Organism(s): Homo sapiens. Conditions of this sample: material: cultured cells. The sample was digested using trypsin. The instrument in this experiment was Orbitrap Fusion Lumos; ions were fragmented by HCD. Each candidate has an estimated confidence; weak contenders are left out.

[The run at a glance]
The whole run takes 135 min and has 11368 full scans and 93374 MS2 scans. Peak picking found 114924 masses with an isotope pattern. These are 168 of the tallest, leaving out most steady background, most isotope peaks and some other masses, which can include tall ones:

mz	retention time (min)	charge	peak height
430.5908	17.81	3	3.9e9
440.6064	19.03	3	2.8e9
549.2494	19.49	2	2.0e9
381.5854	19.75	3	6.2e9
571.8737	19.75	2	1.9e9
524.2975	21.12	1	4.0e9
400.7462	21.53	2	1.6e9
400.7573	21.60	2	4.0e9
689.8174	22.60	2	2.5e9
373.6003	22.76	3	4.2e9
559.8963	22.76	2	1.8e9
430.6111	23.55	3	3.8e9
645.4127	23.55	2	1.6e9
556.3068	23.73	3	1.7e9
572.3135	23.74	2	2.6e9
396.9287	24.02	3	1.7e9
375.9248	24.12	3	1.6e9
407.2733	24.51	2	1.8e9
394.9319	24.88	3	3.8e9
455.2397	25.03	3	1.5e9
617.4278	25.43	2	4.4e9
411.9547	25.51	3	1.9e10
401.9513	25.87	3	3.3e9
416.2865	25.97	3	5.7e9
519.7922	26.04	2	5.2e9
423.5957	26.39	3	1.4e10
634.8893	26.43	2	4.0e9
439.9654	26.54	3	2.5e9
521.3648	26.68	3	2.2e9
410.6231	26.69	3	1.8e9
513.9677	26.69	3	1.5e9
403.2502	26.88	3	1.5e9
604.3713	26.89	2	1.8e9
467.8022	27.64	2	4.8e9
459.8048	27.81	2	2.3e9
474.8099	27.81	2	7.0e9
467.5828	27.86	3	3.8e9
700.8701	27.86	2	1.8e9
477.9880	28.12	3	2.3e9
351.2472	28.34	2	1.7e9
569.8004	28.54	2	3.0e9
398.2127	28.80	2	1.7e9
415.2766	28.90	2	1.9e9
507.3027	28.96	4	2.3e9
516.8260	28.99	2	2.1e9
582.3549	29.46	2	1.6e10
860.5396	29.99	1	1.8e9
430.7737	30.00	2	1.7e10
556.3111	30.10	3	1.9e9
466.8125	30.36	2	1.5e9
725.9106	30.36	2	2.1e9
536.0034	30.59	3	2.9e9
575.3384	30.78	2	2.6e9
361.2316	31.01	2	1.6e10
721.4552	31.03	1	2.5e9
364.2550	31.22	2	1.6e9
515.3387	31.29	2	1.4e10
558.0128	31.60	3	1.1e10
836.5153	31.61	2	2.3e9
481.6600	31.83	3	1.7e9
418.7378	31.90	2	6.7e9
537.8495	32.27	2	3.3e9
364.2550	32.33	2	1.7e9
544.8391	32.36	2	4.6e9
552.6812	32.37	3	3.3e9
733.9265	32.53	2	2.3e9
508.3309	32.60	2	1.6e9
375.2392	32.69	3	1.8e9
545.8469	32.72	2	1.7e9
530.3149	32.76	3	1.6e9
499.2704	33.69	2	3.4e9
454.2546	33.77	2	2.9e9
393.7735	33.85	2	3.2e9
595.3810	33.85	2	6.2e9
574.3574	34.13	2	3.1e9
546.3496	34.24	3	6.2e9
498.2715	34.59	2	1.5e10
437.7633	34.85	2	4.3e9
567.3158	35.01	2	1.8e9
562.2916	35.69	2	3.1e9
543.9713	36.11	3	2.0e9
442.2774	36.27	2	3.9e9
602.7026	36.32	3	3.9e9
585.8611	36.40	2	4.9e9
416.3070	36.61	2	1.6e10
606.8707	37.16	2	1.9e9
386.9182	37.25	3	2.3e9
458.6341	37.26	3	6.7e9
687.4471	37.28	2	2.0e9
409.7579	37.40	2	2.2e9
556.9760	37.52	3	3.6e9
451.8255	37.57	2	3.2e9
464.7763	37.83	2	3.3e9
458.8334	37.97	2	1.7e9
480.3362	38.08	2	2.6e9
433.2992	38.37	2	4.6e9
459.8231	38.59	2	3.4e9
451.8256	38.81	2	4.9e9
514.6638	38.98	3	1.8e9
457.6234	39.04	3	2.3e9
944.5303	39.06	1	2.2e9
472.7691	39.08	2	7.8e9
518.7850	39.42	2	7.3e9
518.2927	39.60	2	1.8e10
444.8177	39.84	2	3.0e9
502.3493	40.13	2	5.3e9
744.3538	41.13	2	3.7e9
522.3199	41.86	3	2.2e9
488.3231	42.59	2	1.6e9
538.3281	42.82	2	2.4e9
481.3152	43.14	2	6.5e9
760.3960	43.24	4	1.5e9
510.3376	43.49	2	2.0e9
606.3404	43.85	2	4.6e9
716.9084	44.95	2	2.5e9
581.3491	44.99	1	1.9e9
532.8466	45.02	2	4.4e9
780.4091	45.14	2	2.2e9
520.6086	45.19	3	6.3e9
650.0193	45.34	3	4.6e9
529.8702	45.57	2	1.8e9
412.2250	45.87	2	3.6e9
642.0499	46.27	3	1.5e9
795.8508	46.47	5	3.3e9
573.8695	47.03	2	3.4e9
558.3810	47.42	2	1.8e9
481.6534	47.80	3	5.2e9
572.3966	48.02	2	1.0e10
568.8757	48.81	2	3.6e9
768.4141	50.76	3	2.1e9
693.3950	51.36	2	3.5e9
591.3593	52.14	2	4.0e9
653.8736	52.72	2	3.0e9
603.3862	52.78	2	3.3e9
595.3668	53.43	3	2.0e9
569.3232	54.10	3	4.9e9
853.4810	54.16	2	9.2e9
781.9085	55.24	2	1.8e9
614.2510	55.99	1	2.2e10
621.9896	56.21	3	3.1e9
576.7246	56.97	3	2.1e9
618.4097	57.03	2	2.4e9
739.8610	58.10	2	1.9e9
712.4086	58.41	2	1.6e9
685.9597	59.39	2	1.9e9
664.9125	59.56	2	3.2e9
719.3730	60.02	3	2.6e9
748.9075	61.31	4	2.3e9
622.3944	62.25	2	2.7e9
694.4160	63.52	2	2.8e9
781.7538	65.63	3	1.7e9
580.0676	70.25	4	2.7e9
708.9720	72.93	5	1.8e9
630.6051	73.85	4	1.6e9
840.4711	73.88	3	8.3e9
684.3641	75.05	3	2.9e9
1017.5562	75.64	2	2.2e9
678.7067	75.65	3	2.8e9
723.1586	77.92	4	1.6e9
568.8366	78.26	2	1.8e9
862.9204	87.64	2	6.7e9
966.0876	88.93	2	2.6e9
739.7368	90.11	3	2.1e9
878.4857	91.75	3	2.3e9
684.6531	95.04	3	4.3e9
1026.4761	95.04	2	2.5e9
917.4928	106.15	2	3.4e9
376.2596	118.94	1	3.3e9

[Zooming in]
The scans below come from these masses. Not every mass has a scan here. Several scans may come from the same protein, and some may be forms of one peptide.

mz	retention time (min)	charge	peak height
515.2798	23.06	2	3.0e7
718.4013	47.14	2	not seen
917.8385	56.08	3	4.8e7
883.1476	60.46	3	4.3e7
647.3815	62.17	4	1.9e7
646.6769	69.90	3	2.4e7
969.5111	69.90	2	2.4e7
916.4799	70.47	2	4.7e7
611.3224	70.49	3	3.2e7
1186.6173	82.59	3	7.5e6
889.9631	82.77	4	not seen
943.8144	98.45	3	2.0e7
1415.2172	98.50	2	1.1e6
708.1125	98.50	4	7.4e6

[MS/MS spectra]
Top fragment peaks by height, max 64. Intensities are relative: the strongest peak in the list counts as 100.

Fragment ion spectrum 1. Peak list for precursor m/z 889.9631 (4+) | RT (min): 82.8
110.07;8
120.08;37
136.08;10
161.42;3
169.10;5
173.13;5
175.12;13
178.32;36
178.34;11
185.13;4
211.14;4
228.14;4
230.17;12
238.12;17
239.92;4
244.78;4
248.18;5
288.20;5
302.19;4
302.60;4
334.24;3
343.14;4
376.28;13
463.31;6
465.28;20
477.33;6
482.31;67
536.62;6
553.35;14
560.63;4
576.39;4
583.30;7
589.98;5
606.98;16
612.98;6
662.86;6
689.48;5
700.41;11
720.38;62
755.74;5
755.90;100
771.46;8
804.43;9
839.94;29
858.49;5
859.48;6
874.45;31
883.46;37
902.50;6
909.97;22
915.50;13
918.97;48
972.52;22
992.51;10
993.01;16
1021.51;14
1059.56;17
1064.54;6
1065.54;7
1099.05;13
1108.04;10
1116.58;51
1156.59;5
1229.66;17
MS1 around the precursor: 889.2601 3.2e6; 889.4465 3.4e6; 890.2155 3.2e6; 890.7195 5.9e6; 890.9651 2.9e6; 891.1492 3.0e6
Peaks accounted for:
F immonium: 120.08
Y immonium: 136.08
internal PA: 169.10
y1: 175.12
internal PL: 211.14
intact tag: 230.17
y2: 288.20
y4-17: 465.28
y4: 482.31
y5: 553.35
b11^2: 662.86
y6: 700.41
b12^2: 720.38
b13^2: 755.90
y7: 771.46
b14^2: 804.43
b15^2: 839.94
y8: 858.49
b16-18^2: 874.45
b16^2: 883.46
b17-18^2: 909.97
y9: 915.50
b17^2: 918.97
y10: 972.52
b18^2: 992.51
b18^2 13C: 993.01
y11: 1059.56
b20^2: 1064.54
b21-18^2: 1099.05
b21^2: 1108.04
y12: 1116.58
y13: 1229.66
Match: [TMT6plex]-GPSPRPPATAYDAPASAFGSSLLGSGGSAFAPPLR
P(correct): 99%
Source protein: RelA-associated inhibitor (PPP1R13L, Q8WUF5)

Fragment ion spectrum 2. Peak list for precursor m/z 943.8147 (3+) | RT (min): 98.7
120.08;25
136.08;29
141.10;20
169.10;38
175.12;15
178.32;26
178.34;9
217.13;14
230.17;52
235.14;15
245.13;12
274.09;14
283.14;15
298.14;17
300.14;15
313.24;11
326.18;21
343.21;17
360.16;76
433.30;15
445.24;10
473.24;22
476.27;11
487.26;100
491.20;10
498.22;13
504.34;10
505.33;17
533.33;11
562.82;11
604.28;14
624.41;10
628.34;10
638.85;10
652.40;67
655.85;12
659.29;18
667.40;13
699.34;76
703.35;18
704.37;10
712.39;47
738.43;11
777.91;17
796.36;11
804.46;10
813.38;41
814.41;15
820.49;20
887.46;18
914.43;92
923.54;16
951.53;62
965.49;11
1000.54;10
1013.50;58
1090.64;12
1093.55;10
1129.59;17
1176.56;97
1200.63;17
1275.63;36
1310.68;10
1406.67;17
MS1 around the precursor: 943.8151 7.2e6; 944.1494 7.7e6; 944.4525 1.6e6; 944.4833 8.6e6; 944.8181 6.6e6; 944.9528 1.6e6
Peaks accounted for:
F immonium: 120.08
Y immonium: 136.08
internal PA-28: 141.10
internal PA: 169.10
y1: 175.12
internal PF-28: 217.13
intact tag: 230.17
internal PF: 245.13
internal PAM: 300.14
y3-17: 326.18
y3: 343.21
internal PFD: 360.16
internal PFDL: 473.24
b6^2: 476.27
y5: 487.26
internal MPFD: 491.20
internal FK[TMT6plex]: 505.33
internal PFDLM: 604.28
a3: 624.41
b3: 652.40
b9^2: 655.85
internal PAMPFD: 659.29
y7: 699.34
internal PFDLMV: 703.35
b10^2: 712.39
b11^2: 777.91
y8-17: 796.36
y8: 813.38
b5: 820.49
y9: 914.43
a6: 923.54
b6: 951.53
y10: 1013.50
y11: 1176.56
y12: 1275.63
b9: 1310.68
y13: 1406.67
Match: FFK[TMT6plex]PAMPFDLMVYVTNPDGSPAR
P(correct): 98%
Source protein: Complement C3 (C3, Q2UVX4, Bos taurus), a common contaminant

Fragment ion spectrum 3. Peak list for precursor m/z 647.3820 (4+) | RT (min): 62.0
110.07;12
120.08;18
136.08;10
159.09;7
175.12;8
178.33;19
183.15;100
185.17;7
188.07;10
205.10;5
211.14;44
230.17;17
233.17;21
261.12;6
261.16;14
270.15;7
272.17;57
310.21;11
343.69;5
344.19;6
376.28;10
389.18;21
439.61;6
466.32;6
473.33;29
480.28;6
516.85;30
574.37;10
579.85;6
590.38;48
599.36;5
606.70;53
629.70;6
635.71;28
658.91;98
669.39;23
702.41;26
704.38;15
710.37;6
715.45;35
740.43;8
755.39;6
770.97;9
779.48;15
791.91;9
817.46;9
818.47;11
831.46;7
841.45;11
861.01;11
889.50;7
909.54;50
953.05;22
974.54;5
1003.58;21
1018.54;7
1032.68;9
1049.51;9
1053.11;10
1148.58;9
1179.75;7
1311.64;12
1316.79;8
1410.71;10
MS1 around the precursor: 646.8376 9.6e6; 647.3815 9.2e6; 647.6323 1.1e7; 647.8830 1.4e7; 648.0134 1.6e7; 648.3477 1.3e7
Peaks accounted for:
H immonium: 110.07
F immonium: 120.08
Y immonium: 136.08
internal IP-28: 183.15
internal IP: 211.14
intact tag: 230.17
internal PY: 261.12
internal PIV: 310.21
y1: 376.28
internal PYQ: 389.18
y7^3: 439.61
y4^2: 466.32
y2: 473.33
y5^2: 516.85
y3: 574.37
y6^2: 590.38
y11^3: 606.70
y12^3: 635.71
y7^2: 658.91
y13^3: 669.39
y14^3: 702.41
b13^2: 704.38
y8^2: 715.45
y9-17^2: 770.97
y9^2: 779.48
y10^2: 861.01
y11^2: 909.54
y12^2: 953.05
y13^2: 1003.58
y5: 1032.68
y14^2: 1053.11
y6: 1179.75
y7: 1316.79
Match: TGIPIVTSPYQIHFTK[TMT6plex]TPK[TMT6plex]
P(correct): 99%
Source protein: Complement C3 (C3, Q2UVX4, Bos taurus), a common contaminant

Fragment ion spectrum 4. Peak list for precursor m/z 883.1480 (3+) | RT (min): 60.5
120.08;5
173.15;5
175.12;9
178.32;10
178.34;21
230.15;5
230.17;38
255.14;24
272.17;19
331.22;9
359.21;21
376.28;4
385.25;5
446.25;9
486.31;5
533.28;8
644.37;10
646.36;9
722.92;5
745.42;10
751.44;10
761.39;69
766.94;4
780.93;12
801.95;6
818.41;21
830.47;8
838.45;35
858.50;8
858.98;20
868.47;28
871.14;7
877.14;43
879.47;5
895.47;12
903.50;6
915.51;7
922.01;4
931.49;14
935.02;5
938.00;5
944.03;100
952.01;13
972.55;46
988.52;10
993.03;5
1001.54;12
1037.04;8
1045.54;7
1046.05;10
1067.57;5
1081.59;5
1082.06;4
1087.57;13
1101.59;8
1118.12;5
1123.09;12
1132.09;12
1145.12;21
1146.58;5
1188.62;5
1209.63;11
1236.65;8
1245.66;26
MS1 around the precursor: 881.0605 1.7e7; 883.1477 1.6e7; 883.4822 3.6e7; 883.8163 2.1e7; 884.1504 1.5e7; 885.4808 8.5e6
Peaks accounted for:
y1: 175.12
intact tag: 230.17
y2-17: 255.14
y2: 272.17
a1: 331.22
b1: 359.21
y3: 385.25
b2: 446.25
y4: 486.31
b3: 533.28
y6: 644.37
b4: 646.36
y11^2: 722.92
y7: 745.42
y12^2: 751.44
b5: 761.39
b12^2: 780.93
y13^2: 801.95
b6: 818.41
y14^2: 830.47
b13^2: 838.45
y8: 858.50
y15^2: 858.98
precursor-18^3: 877.14
b14^2: 895.47
a7: 903.50
y16^2: 915.51
b7: 931.49
y17-18^2: 935.02
y17^2: 944.03
b15^2: 952.01
y9: 972.55
b8: 988.52
y18-17^2: 993.03
y18^2: 1001.54
b17-18^2: 1037.04
b9: 1045.54
b17^2: 1046.05
b18^2: 1081.59
y10: 1087.57
y20^2: 1101.59
b19-18^2: 1123.09
b19^2: 1132.09
y21^2: 1145.12
b10: 1146.58
b20^2: 1188.62
Match: [TMT6plex]-ESSLDGLGGTGK[TMT6plex]DNLTSATLPR
P(correct): 99%
Source protein: RelA-associated inhibitor (PPP1R13L, Q8WUF5)

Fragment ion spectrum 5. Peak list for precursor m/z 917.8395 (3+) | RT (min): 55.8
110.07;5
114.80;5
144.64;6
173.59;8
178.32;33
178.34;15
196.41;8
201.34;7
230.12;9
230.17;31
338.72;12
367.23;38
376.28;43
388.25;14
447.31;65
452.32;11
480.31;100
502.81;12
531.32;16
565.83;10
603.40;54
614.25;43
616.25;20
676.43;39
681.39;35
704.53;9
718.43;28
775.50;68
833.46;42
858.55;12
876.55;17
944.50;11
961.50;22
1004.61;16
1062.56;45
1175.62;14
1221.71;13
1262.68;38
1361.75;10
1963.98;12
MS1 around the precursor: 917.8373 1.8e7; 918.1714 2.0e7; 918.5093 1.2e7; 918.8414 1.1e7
Peaks accounted for:
H immonium: 110.07
internal TQ: 230.12
intact tag: 230.17
b4^2: 338.72
b1: 367.23
y1: 376.28
b5^2: 388.25
y2: 447.31
a2: 452.32
b2: 480.31
b7^2: 502.81
b8^2: 531.32
b9-18^2: 565.83
y4: 603.40
b4: 676.43
b11^2: 681.39
y5: 718.43
b5: 775.50
y6: 833.46
b6-18: 858.55
b6: 876.55
y7-17: 944.50
b7: 1004.61
y8: 1062.56
Match: [TMT6plex]-HIPVVTQGSNVQSLTQDDGVAK[TMT6plex]
P(correct): 99%
Source protein: Complement C3 (C3, Q2UVX4, Bos taurus), a common contaminant

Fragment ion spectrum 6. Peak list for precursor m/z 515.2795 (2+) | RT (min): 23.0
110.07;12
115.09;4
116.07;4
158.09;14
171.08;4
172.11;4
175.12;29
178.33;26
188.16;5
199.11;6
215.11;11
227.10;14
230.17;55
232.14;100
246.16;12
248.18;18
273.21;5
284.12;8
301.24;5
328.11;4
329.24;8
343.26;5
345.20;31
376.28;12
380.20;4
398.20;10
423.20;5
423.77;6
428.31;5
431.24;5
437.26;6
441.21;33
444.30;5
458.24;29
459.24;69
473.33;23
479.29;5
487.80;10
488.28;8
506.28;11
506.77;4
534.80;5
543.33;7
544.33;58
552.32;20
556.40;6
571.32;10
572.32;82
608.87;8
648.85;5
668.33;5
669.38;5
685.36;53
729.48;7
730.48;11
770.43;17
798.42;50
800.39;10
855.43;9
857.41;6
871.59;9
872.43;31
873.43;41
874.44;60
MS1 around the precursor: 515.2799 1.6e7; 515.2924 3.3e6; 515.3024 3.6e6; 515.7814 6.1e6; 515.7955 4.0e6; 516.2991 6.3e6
Peaks accounted for:
y1-17: 158.09
y1: 175.12
internal PE-28: 199.11
y2-17: 215.11
internal PE: 227.10
intact tag: 230.17
y2: 232.14
internal PEG: 284.12
b1: 345.20
a2: 431.24
y4-17: 441.21
y4: 458.24
b2: 459.24
precursor-18^2: 506.28
precursor-17^2: 506.77
a3: 544.33
y5: 571.32
b3: 572.32
y6-17: 668.33
b4: 669.38
y6: 685.36
a5: 770.43
b5: 798.42
b6: 855.43
Match: [TMT6plex]-DNIPEGR
P(correct): 99%
Source protein: Complement C3 (C3, Q2UVX4, Bos taurus), a common contaminant

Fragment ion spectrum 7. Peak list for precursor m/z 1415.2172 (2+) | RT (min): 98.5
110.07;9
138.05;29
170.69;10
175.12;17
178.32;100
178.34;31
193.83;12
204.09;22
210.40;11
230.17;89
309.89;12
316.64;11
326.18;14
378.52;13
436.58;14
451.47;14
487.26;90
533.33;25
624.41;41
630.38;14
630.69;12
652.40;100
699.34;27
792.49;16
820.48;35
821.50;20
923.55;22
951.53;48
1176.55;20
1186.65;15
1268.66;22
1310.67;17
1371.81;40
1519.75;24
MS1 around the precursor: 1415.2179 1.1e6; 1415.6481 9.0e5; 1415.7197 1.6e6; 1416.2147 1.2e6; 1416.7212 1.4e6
Same neutral mass as scan 2, in a different charge state and at about the same time. Shared peaks include that scan's b3, b5, b6, b9, y1, y5, y7 and y11.
Peaks accounted for:
y1: 175.12
intact tag: 230.17
y3-17: 326.18
y5: 487.26
a3: 624.41
b3: 652.40
y7: 699.34
a5: 792.49
b5: 820.48
b6: 951.53
y11: 1176.55
b9: 1310.67
y14: 1519.75
Match: FFK[TMT6plex]PAMPFDLMVYVTNPDGSPAR
P(correct): 90%
Source protein: Complement C3 (C3, Q2UVX4, Bos taurus), a common contaminant

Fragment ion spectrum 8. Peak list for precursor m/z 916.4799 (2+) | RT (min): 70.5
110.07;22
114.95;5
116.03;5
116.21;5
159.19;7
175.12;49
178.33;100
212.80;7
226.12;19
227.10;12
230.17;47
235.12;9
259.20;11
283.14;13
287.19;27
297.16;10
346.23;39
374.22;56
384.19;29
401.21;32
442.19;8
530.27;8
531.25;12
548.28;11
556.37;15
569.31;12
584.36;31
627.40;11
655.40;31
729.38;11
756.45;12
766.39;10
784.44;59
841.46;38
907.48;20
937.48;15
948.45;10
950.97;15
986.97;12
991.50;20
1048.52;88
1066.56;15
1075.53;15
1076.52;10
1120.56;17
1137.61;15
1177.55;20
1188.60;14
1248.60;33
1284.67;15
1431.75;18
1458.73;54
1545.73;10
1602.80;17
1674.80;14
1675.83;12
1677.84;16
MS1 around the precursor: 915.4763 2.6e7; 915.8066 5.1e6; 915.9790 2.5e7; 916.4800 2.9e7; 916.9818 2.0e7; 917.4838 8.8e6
Peaks accounted for:
y1: 175.12
internal PQ: 226.12
internal PE: 227.10
intact tag: 230.17
a1: 259.20
internal GPQ: 283.14
b1: 287.19
internal PQA: 297.16
a2: 346.23
b2: 374.22
y3-17: 384.19
y3: 401.21
y4-18: 530.27
y4-17: 531.25
y4: 548.28
a4: 556.37
b4: 584.36
a5: 627.40
b5: 655.40
a6: 756.45
y6: 766.39
b6: 784.44
b7: 841.46
precursor-18^2: 907.48
y8: 991.50
y9: 1048.52
b9: 1066.56
b10: 1137.61
y10: 1177.55
y11: 1248.60
b11: 1284.67
b12: 1431.75
y13: 1458.73
Match: [TMT6plex]-GSPLAEGPQAFFPER
P(correct): 99%
Source protein: RelA-associated inhibitor (PPP1R13L, Q8WUF5)

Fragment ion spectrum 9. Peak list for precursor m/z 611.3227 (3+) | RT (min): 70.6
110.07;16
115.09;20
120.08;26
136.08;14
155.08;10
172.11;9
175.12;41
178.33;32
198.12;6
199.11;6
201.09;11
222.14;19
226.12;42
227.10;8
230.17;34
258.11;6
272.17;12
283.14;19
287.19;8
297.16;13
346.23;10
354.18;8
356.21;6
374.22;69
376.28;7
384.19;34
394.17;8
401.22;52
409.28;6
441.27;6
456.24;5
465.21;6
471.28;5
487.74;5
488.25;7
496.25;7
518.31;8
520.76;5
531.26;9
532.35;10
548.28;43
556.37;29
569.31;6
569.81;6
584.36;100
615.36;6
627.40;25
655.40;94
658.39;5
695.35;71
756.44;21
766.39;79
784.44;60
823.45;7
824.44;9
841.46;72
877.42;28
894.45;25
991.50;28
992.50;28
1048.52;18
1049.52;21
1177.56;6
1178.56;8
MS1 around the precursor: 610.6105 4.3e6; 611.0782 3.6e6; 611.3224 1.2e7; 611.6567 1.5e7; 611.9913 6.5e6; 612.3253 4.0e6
Same neutral mass as scan 8, at another charge and at about the same time. Shared peaks include that scan's b7, y1, y3, y4, y6, y8, y9 and y10.
Peaks accounted for:
F immonium: 120.08
internal GP: 155.08
y1: 175.12
internal PQ-28: 198.12
internal PE-28: 199.11
internal AE: 201.09
internal PQ: 226.12
internal PE: 227.10
intact tag: 230.17
internal AEG: 258.11
internal GPQ: 283.14
b1: 287.19
internal PQA: 297.16
a2: 346.23
internal GPQA: 354.18
b2-18: 356.21
b2: 374.22
y3-17: 384.19
y3: 401.22
b3: 471.28
y8-17^2: 487.74
y8^2: 496.25
y4-17: 531.26
y4: 548.28
a4: 556.37
b4: 584.36
a5: 627.40
b5: 655.40
y5: 695.35
a6: 756.44
y6: 766.39
b6: 784.44
b7-18: 823.45
b7: 841.46
y7-17: 877.42
y7: 894.45
y8: 991.50
y8 13C: 992.50
y9: 1048.52
y9 13C: 1049.52
y10: 1177.56
y10 13C: 1178.56
Match: [TMT6plex]-GSPLAEGPQAFFPER
P(correct): 99%
Source protein: RelA-associated inhibitor (PPP1R13L, Q8WUF5)

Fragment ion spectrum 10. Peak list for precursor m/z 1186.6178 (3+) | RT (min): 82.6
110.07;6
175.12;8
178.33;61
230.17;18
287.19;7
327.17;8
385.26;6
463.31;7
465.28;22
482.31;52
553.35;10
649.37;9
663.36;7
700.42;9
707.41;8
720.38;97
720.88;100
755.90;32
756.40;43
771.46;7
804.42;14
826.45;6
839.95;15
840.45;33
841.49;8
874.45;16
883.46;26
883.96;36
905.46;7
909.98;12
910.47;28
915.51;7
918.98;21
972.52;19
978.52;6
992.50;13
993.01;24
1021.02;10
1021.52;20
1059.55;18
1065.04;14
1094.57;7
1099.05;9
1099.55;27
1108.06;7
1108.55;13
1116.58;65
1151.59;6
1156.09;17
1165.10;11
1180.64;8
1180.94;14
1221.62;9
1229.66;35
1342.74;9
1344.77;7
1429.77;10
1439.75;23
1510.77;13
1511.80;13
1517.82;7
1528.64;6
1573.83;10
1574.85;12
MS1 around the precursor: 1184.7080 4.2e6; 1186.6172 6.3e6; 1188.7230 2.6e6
Peaks accounted for:
y1: 175.12
intact tag: 230.17
b1: 287.19
internal APAS: 327.17
y3: 385.26
y4-17: 465.28
y4: 482.31
y5: 553.35
y14-17^2: 663.36
y6: 700.42
b5-17: 707.41
b12^2: 720.38
b12^2 13C: 720.88
b13^2: 755.90
b13^2 13C: 756.40
y7: 771.46
b14^2: 804.42
b15^2: 839.95
b15^2 13C: 840.45
b16-18^2: 874.45
b16^2: 883.46
b16^2 13C: 883.96
b17-18^2: 909.98
b17-17^2: 910.47
y9: 915.51
b17^2: 918.98
y10: 972.52
b18^2: 992.50
b18^2 13C: 993.01
b19^2: 1021.02
b19^2 13C: 1021.52
y11: 1059.55
b21-18^2: 1099.05
y12-17: 1099.55
b21^2: 1108.06
y24-17^2: 1108.55
y12: 1116.58
b22-17^2: 1156.09
y13: 1229.66
y14: 1342.74
y15: 1429.77
b12: 1439.75
b13: 1510.77
y17: 1573.83
Match: [TMT6plex]-GPSPRPPATAYDAPASAFGSSLLGSGGSAFAPPLR with an M+1 precursor
P(correct): 99%
Source protein: RelA-associated inhibitor (PPP1R13L, Q8WUF5)

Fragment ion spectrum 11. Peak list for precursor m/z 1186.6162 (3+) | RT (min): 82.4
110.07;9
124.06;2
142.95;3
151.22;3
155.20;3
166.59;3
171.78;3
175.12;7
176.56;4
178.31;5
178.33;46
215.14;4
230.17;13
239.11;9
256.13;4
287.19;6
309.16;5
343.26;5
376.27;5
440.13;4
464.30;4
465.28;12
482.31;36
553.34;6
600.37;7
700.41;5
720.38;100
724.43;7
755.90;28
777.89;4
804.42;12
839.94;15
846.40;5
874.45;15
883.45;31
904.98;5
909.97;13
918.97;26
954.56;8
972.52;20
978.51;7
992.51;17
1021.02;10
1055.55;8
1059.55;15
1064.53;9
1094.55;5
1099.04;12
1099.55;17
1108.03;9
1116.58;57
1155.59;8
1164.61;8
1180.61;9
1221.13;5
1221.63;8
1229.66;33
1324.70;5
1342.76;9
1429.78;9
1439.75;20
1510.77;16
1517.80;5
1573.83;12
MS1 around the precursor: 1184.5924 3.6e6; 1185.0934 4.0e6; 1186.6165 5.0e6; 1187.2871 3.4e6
Peaks accounted for:
y1: 175.12
intact tag: 230.17
internal PAS: 256.13
b1: 287.19
y4-17: 465.28
y4: 482.31
y5: 553.34
y6: 700.41
b12^2: 720.38
b5: 724.43
b13^2: 755.90
b14^2: 804.42
b15^2: 839.94
b16-18^2: 874.45
b16^2: 883.45
b17-18^2: 909.97
b17^2: 918.97
y10: 972.52
b18^2: 992.51
b19^2: 1021.02
y11: 1059.55
b20^2: 1064.53
b21-18^2: 1099.04
y12-17: 1099.55
y12: 1116.58
b22-18^2: 1155.59
precursor-17^3: 1180.61
b23^2: 1221.13
b23^2 13C: 1221.63
y13: 1229.66
b11: 1324.70
y14: 1342.76
y15: 1429.78
b12: 1439.75
b13: 1510.77
y17: 1573.83
Match: [TMT6plex]-GPSPRPPATAYDAPASAFGSSLLGSGGSAFAPPLR with an M+1 precursor
P(correct): 99%
Source protein: RelA-associated inhibitor (PPP1R13L, Q8WUF5)

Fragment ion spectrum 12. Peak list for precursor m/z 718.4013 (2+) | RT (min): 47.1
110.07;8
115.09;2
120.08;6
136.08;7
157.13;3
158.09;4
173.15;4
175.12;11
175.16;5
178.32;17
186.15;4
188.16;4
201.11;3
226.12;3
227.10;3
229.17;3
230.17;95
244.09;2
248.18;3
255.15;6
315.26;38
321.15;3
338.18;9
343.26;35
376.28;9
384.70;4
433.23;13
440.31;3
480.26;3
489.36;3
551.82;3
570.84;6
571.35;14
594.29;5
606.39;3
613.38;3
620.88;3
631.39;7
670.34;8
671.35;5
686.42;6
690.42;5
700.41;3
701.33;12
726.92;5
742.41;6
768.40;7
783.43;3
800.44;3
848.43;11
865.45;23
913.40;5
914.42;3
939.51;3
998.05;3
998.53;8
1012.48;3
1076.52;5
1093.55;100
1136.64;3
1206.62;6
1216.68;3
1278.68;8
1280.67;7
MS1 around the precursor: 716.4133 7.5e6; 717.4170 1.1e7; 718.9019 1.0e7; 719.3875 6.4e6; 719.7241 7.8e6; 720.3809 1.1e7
Peaks accounted for:
y1-17: 158.09
y1: 175.12
internal PQ: 226.12
intact tag: 230.17
y2-17: 255.15
a1: 315.26
b1: 343.26
y7^2: 384.70
y8^2: 433.23
b2: 440.31
y4-17: 480.26
b3: 571.35
internal PPSSPQ: 594.29
y6: 671.35
y7: 768.40
y8-17: 848.43
y8: 865.45
b7: 939.51
y10-17: 1076.52
y10: 1093.55
Match: [TMT6plex]-IPMPPSSPQPR
P(correct): 99%
Source protein: RelA-associated inhibitor (PPP1R13L, Q8WUF5)

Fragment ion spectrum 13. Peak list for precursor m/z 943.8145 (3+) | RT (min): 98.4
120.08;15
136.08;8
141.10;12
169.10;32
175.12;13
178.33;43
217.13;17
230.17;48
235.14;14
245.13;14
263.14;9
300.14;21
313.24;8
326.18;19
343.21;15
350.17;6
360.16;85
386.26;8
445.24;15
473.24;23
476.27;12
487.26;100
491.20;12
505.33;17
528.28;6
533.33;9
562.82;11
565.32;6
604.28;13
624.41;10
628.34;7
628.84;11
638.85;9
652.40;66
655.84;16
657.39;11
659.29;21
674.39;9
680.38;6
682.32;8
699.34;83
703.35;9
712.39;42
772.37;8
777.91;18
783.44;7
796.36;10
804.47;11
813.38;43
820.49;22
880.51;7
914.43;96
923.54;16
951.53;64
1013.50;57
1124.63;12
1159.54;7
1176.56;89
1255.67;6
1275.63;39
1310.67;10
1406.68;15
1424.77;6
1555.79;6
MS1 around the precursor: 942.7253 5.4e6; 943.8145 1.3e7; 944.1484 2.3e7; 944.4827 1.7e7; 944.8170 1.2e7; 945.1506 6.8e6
Same precursor as scan 2 and at about the same time. Recurring here: scan 2's y5, y7, y8, y9, y10, y11, y12 and y13.
Peaks accounted for:
F immonium: 120.08
Y immonium: 136.08
internal PA-28: 141.10
internal PA: 169.10
y1: 175.12
internal PF-28: 217.13
intact tag: 230.17
internal VY-28: 235.14
internal PF: 245.13
internal VY: 263.14
internal PAM: 300.14
y3-17: 326.18
y3: 343.21
y7^2: 350.17
internal PFD: 360.16
internal PFDL: 473.24
b6^2: 476.27
y5: 487.26
internal MPFD: 491.20
internal FK[TMT6plex]: 505.33
internal PFDLM: 604.28
a3: 624.41
b3: 652.40
b9^2: 655.84
internal K[TMT6plex]PAM: 657.39
internal PAMPFD: 659.29
y7-17: 682.32
y7: 699.34
internal PFDLMV: 703.35
b10^2: 712.39
b11^2: 777.91
y8-17: 796.36
y8: 813.38
b5: 820.49
y9: 914.43
a6: 923.54
b6: 951.53
y10: 1013.50
y11-17: 1159.54
y11: 1176.56
y12: 1275.63
b9: 1310.67
y13: 1406.68
Match: FFK[TMT6plex]PAMPFDLMVYVTNPDGSPAR
P(correct): 98%
Source protein: Complement C3 (C3, Q2UVX4, Bos taurus), a common contaminant

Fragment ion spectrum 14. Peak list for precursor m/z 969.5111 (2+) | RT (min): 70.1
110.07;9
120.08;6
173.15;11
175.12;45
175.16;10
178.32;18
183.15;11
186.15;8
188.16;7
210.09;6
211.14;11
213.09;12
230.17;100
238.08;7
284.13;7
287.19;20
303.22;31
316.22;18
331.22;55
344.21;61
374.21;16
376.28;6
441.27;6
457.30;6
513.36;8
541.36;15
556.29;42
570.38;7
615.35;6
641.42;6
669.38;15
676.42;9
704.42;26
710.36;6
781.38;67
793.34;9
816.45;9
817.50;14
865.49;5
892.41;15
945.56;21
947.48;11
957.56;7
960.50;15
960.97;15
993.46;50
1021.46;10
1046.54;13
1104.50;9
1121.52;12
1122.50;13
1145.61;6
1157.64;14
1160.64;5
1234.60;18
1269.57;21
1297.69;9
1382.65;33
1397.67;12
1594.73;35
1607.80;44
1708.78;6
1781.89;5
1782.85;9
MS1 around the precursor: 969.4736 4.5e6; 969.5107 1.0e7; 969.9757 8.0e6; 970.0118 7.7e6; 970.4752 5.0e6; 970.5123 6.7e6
Peaks accounted for:
y1: 175.12
internal PL-28: 183.15
internal PL: 211.14
internal PD: 213.09
intact tag: 230.17
internal PDA: 284.13
a1: 303.22
b1: 331.22
internal PLY: 374.21
a3: 513.36
b3: 541.36
internal PLYLQ: 615.35
a4: 676.42
b4: 704.42
y6: 710.36
y7: 781.38
b5: 817.50
b6: 945.56
precursor-18^2: 960.50
y9: 993.46
y10-17: 1104.50
y10: 1121.52
b8: 1157.64
y11: 1234.60
y12: 1397.67
y14: 1607.80
Match: [TMT6plex]-TPLYLQPDAYGSLDR
P(correct): 99%
Source protein: RelA-associated inhibitor (PPP1R13L, Q8WUF5)
Probably mixed in: [TMT6plex]-NPDIFTEVANC[Carbamidomethyl]C[Carbamidomethyl]IR (2+), giving b3 556.29, b4 669.38, y6 793.34, b5 816.45, y7 892.41, y8 1021.46, b7 1046.54, y9 1122.50, b8 1145.61, y10 1269.57, y11 1382.65, y13 1594.73

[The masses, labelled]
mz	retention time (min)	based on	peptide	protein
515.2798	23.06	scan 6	[TMT6plex]-DNIPEGR	C3 of Bos taurus, a contaminant
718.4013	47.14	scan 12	[TMT6plex]-IPMPPSSPQPR	PPP1R13L
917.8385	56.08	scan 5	[TMT6plex]-HIPVVTQGSNVQSLTQDDGVAK[TMT6plex]	C3 of Bos taurus, a contaminant
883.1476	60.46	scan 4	[TMT6plex]-ESSLDGLGGTGK[TMT6plex]DNLTSATLPR	PPP1R13L
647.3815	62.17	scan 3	TGIPIVTSPYQIHFTK[TMT6plex]TPK[TMT6plex]	C3 of Bos taurus, a contaminant
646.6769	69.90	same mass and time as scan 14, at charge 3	[TMT6plex]-TPLYLQPDAYGSLDR	PPP1R13L
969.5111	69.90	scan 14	[TMT6plex]-TPLYLQPDAYGSLDR	PPP1R13L
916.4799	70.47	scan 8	[TMT6plex]-GSPLAEGPQAFFPER	PPP1R13L
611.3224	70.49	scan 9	[TMT6plex]-GSPLAEGPQAFFPER	PPP1R13L
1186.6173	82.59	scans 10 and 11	[TMT6plex]-GPSPRPPATAYDAPASAFGSSLLGSGGSAFAPPLR with an M+1 precursor	PPP1R13L
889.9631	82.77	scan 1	[TMT6plex]-GPSPRPPATAYDAPASAFGSSLLGSGGSAFAPPLR	PPP1R13L
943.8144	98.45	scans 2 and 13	FFK[TMT6plex]PAMPFDLMVYVTNPDGSPAR	C3 of Bos taurus, a contaminant
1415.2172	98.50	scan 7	FFK[TMT6plex]PAMPFDLMVYVTNPDGSPAR	C3 of Bos taurus, a contaminant
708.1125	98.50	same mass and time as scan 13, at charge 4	FFK[TMT6plex]PAMPFDLMVYVTNPDGSPAR	C3 of Bos taurus, a contaminant

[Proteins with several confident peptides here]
- Scans 1, 4, 8, 9, 10, 11, 12 and 14: 5 peptides of RelA-associated inhibitor (PPP1R13L, Q8WUF5). These scans cover residues 123-137, 186-235, 290-311 and 352-362 of its 828 residues.
- Scans 2, 3, 5, 6, 7 and 13: 4 peptides of Complement C3 (C3, Q2UVX4, Bos taurus), a common contaminant. These scans cover residues 343-406 and 427-433 of its 1661 residues.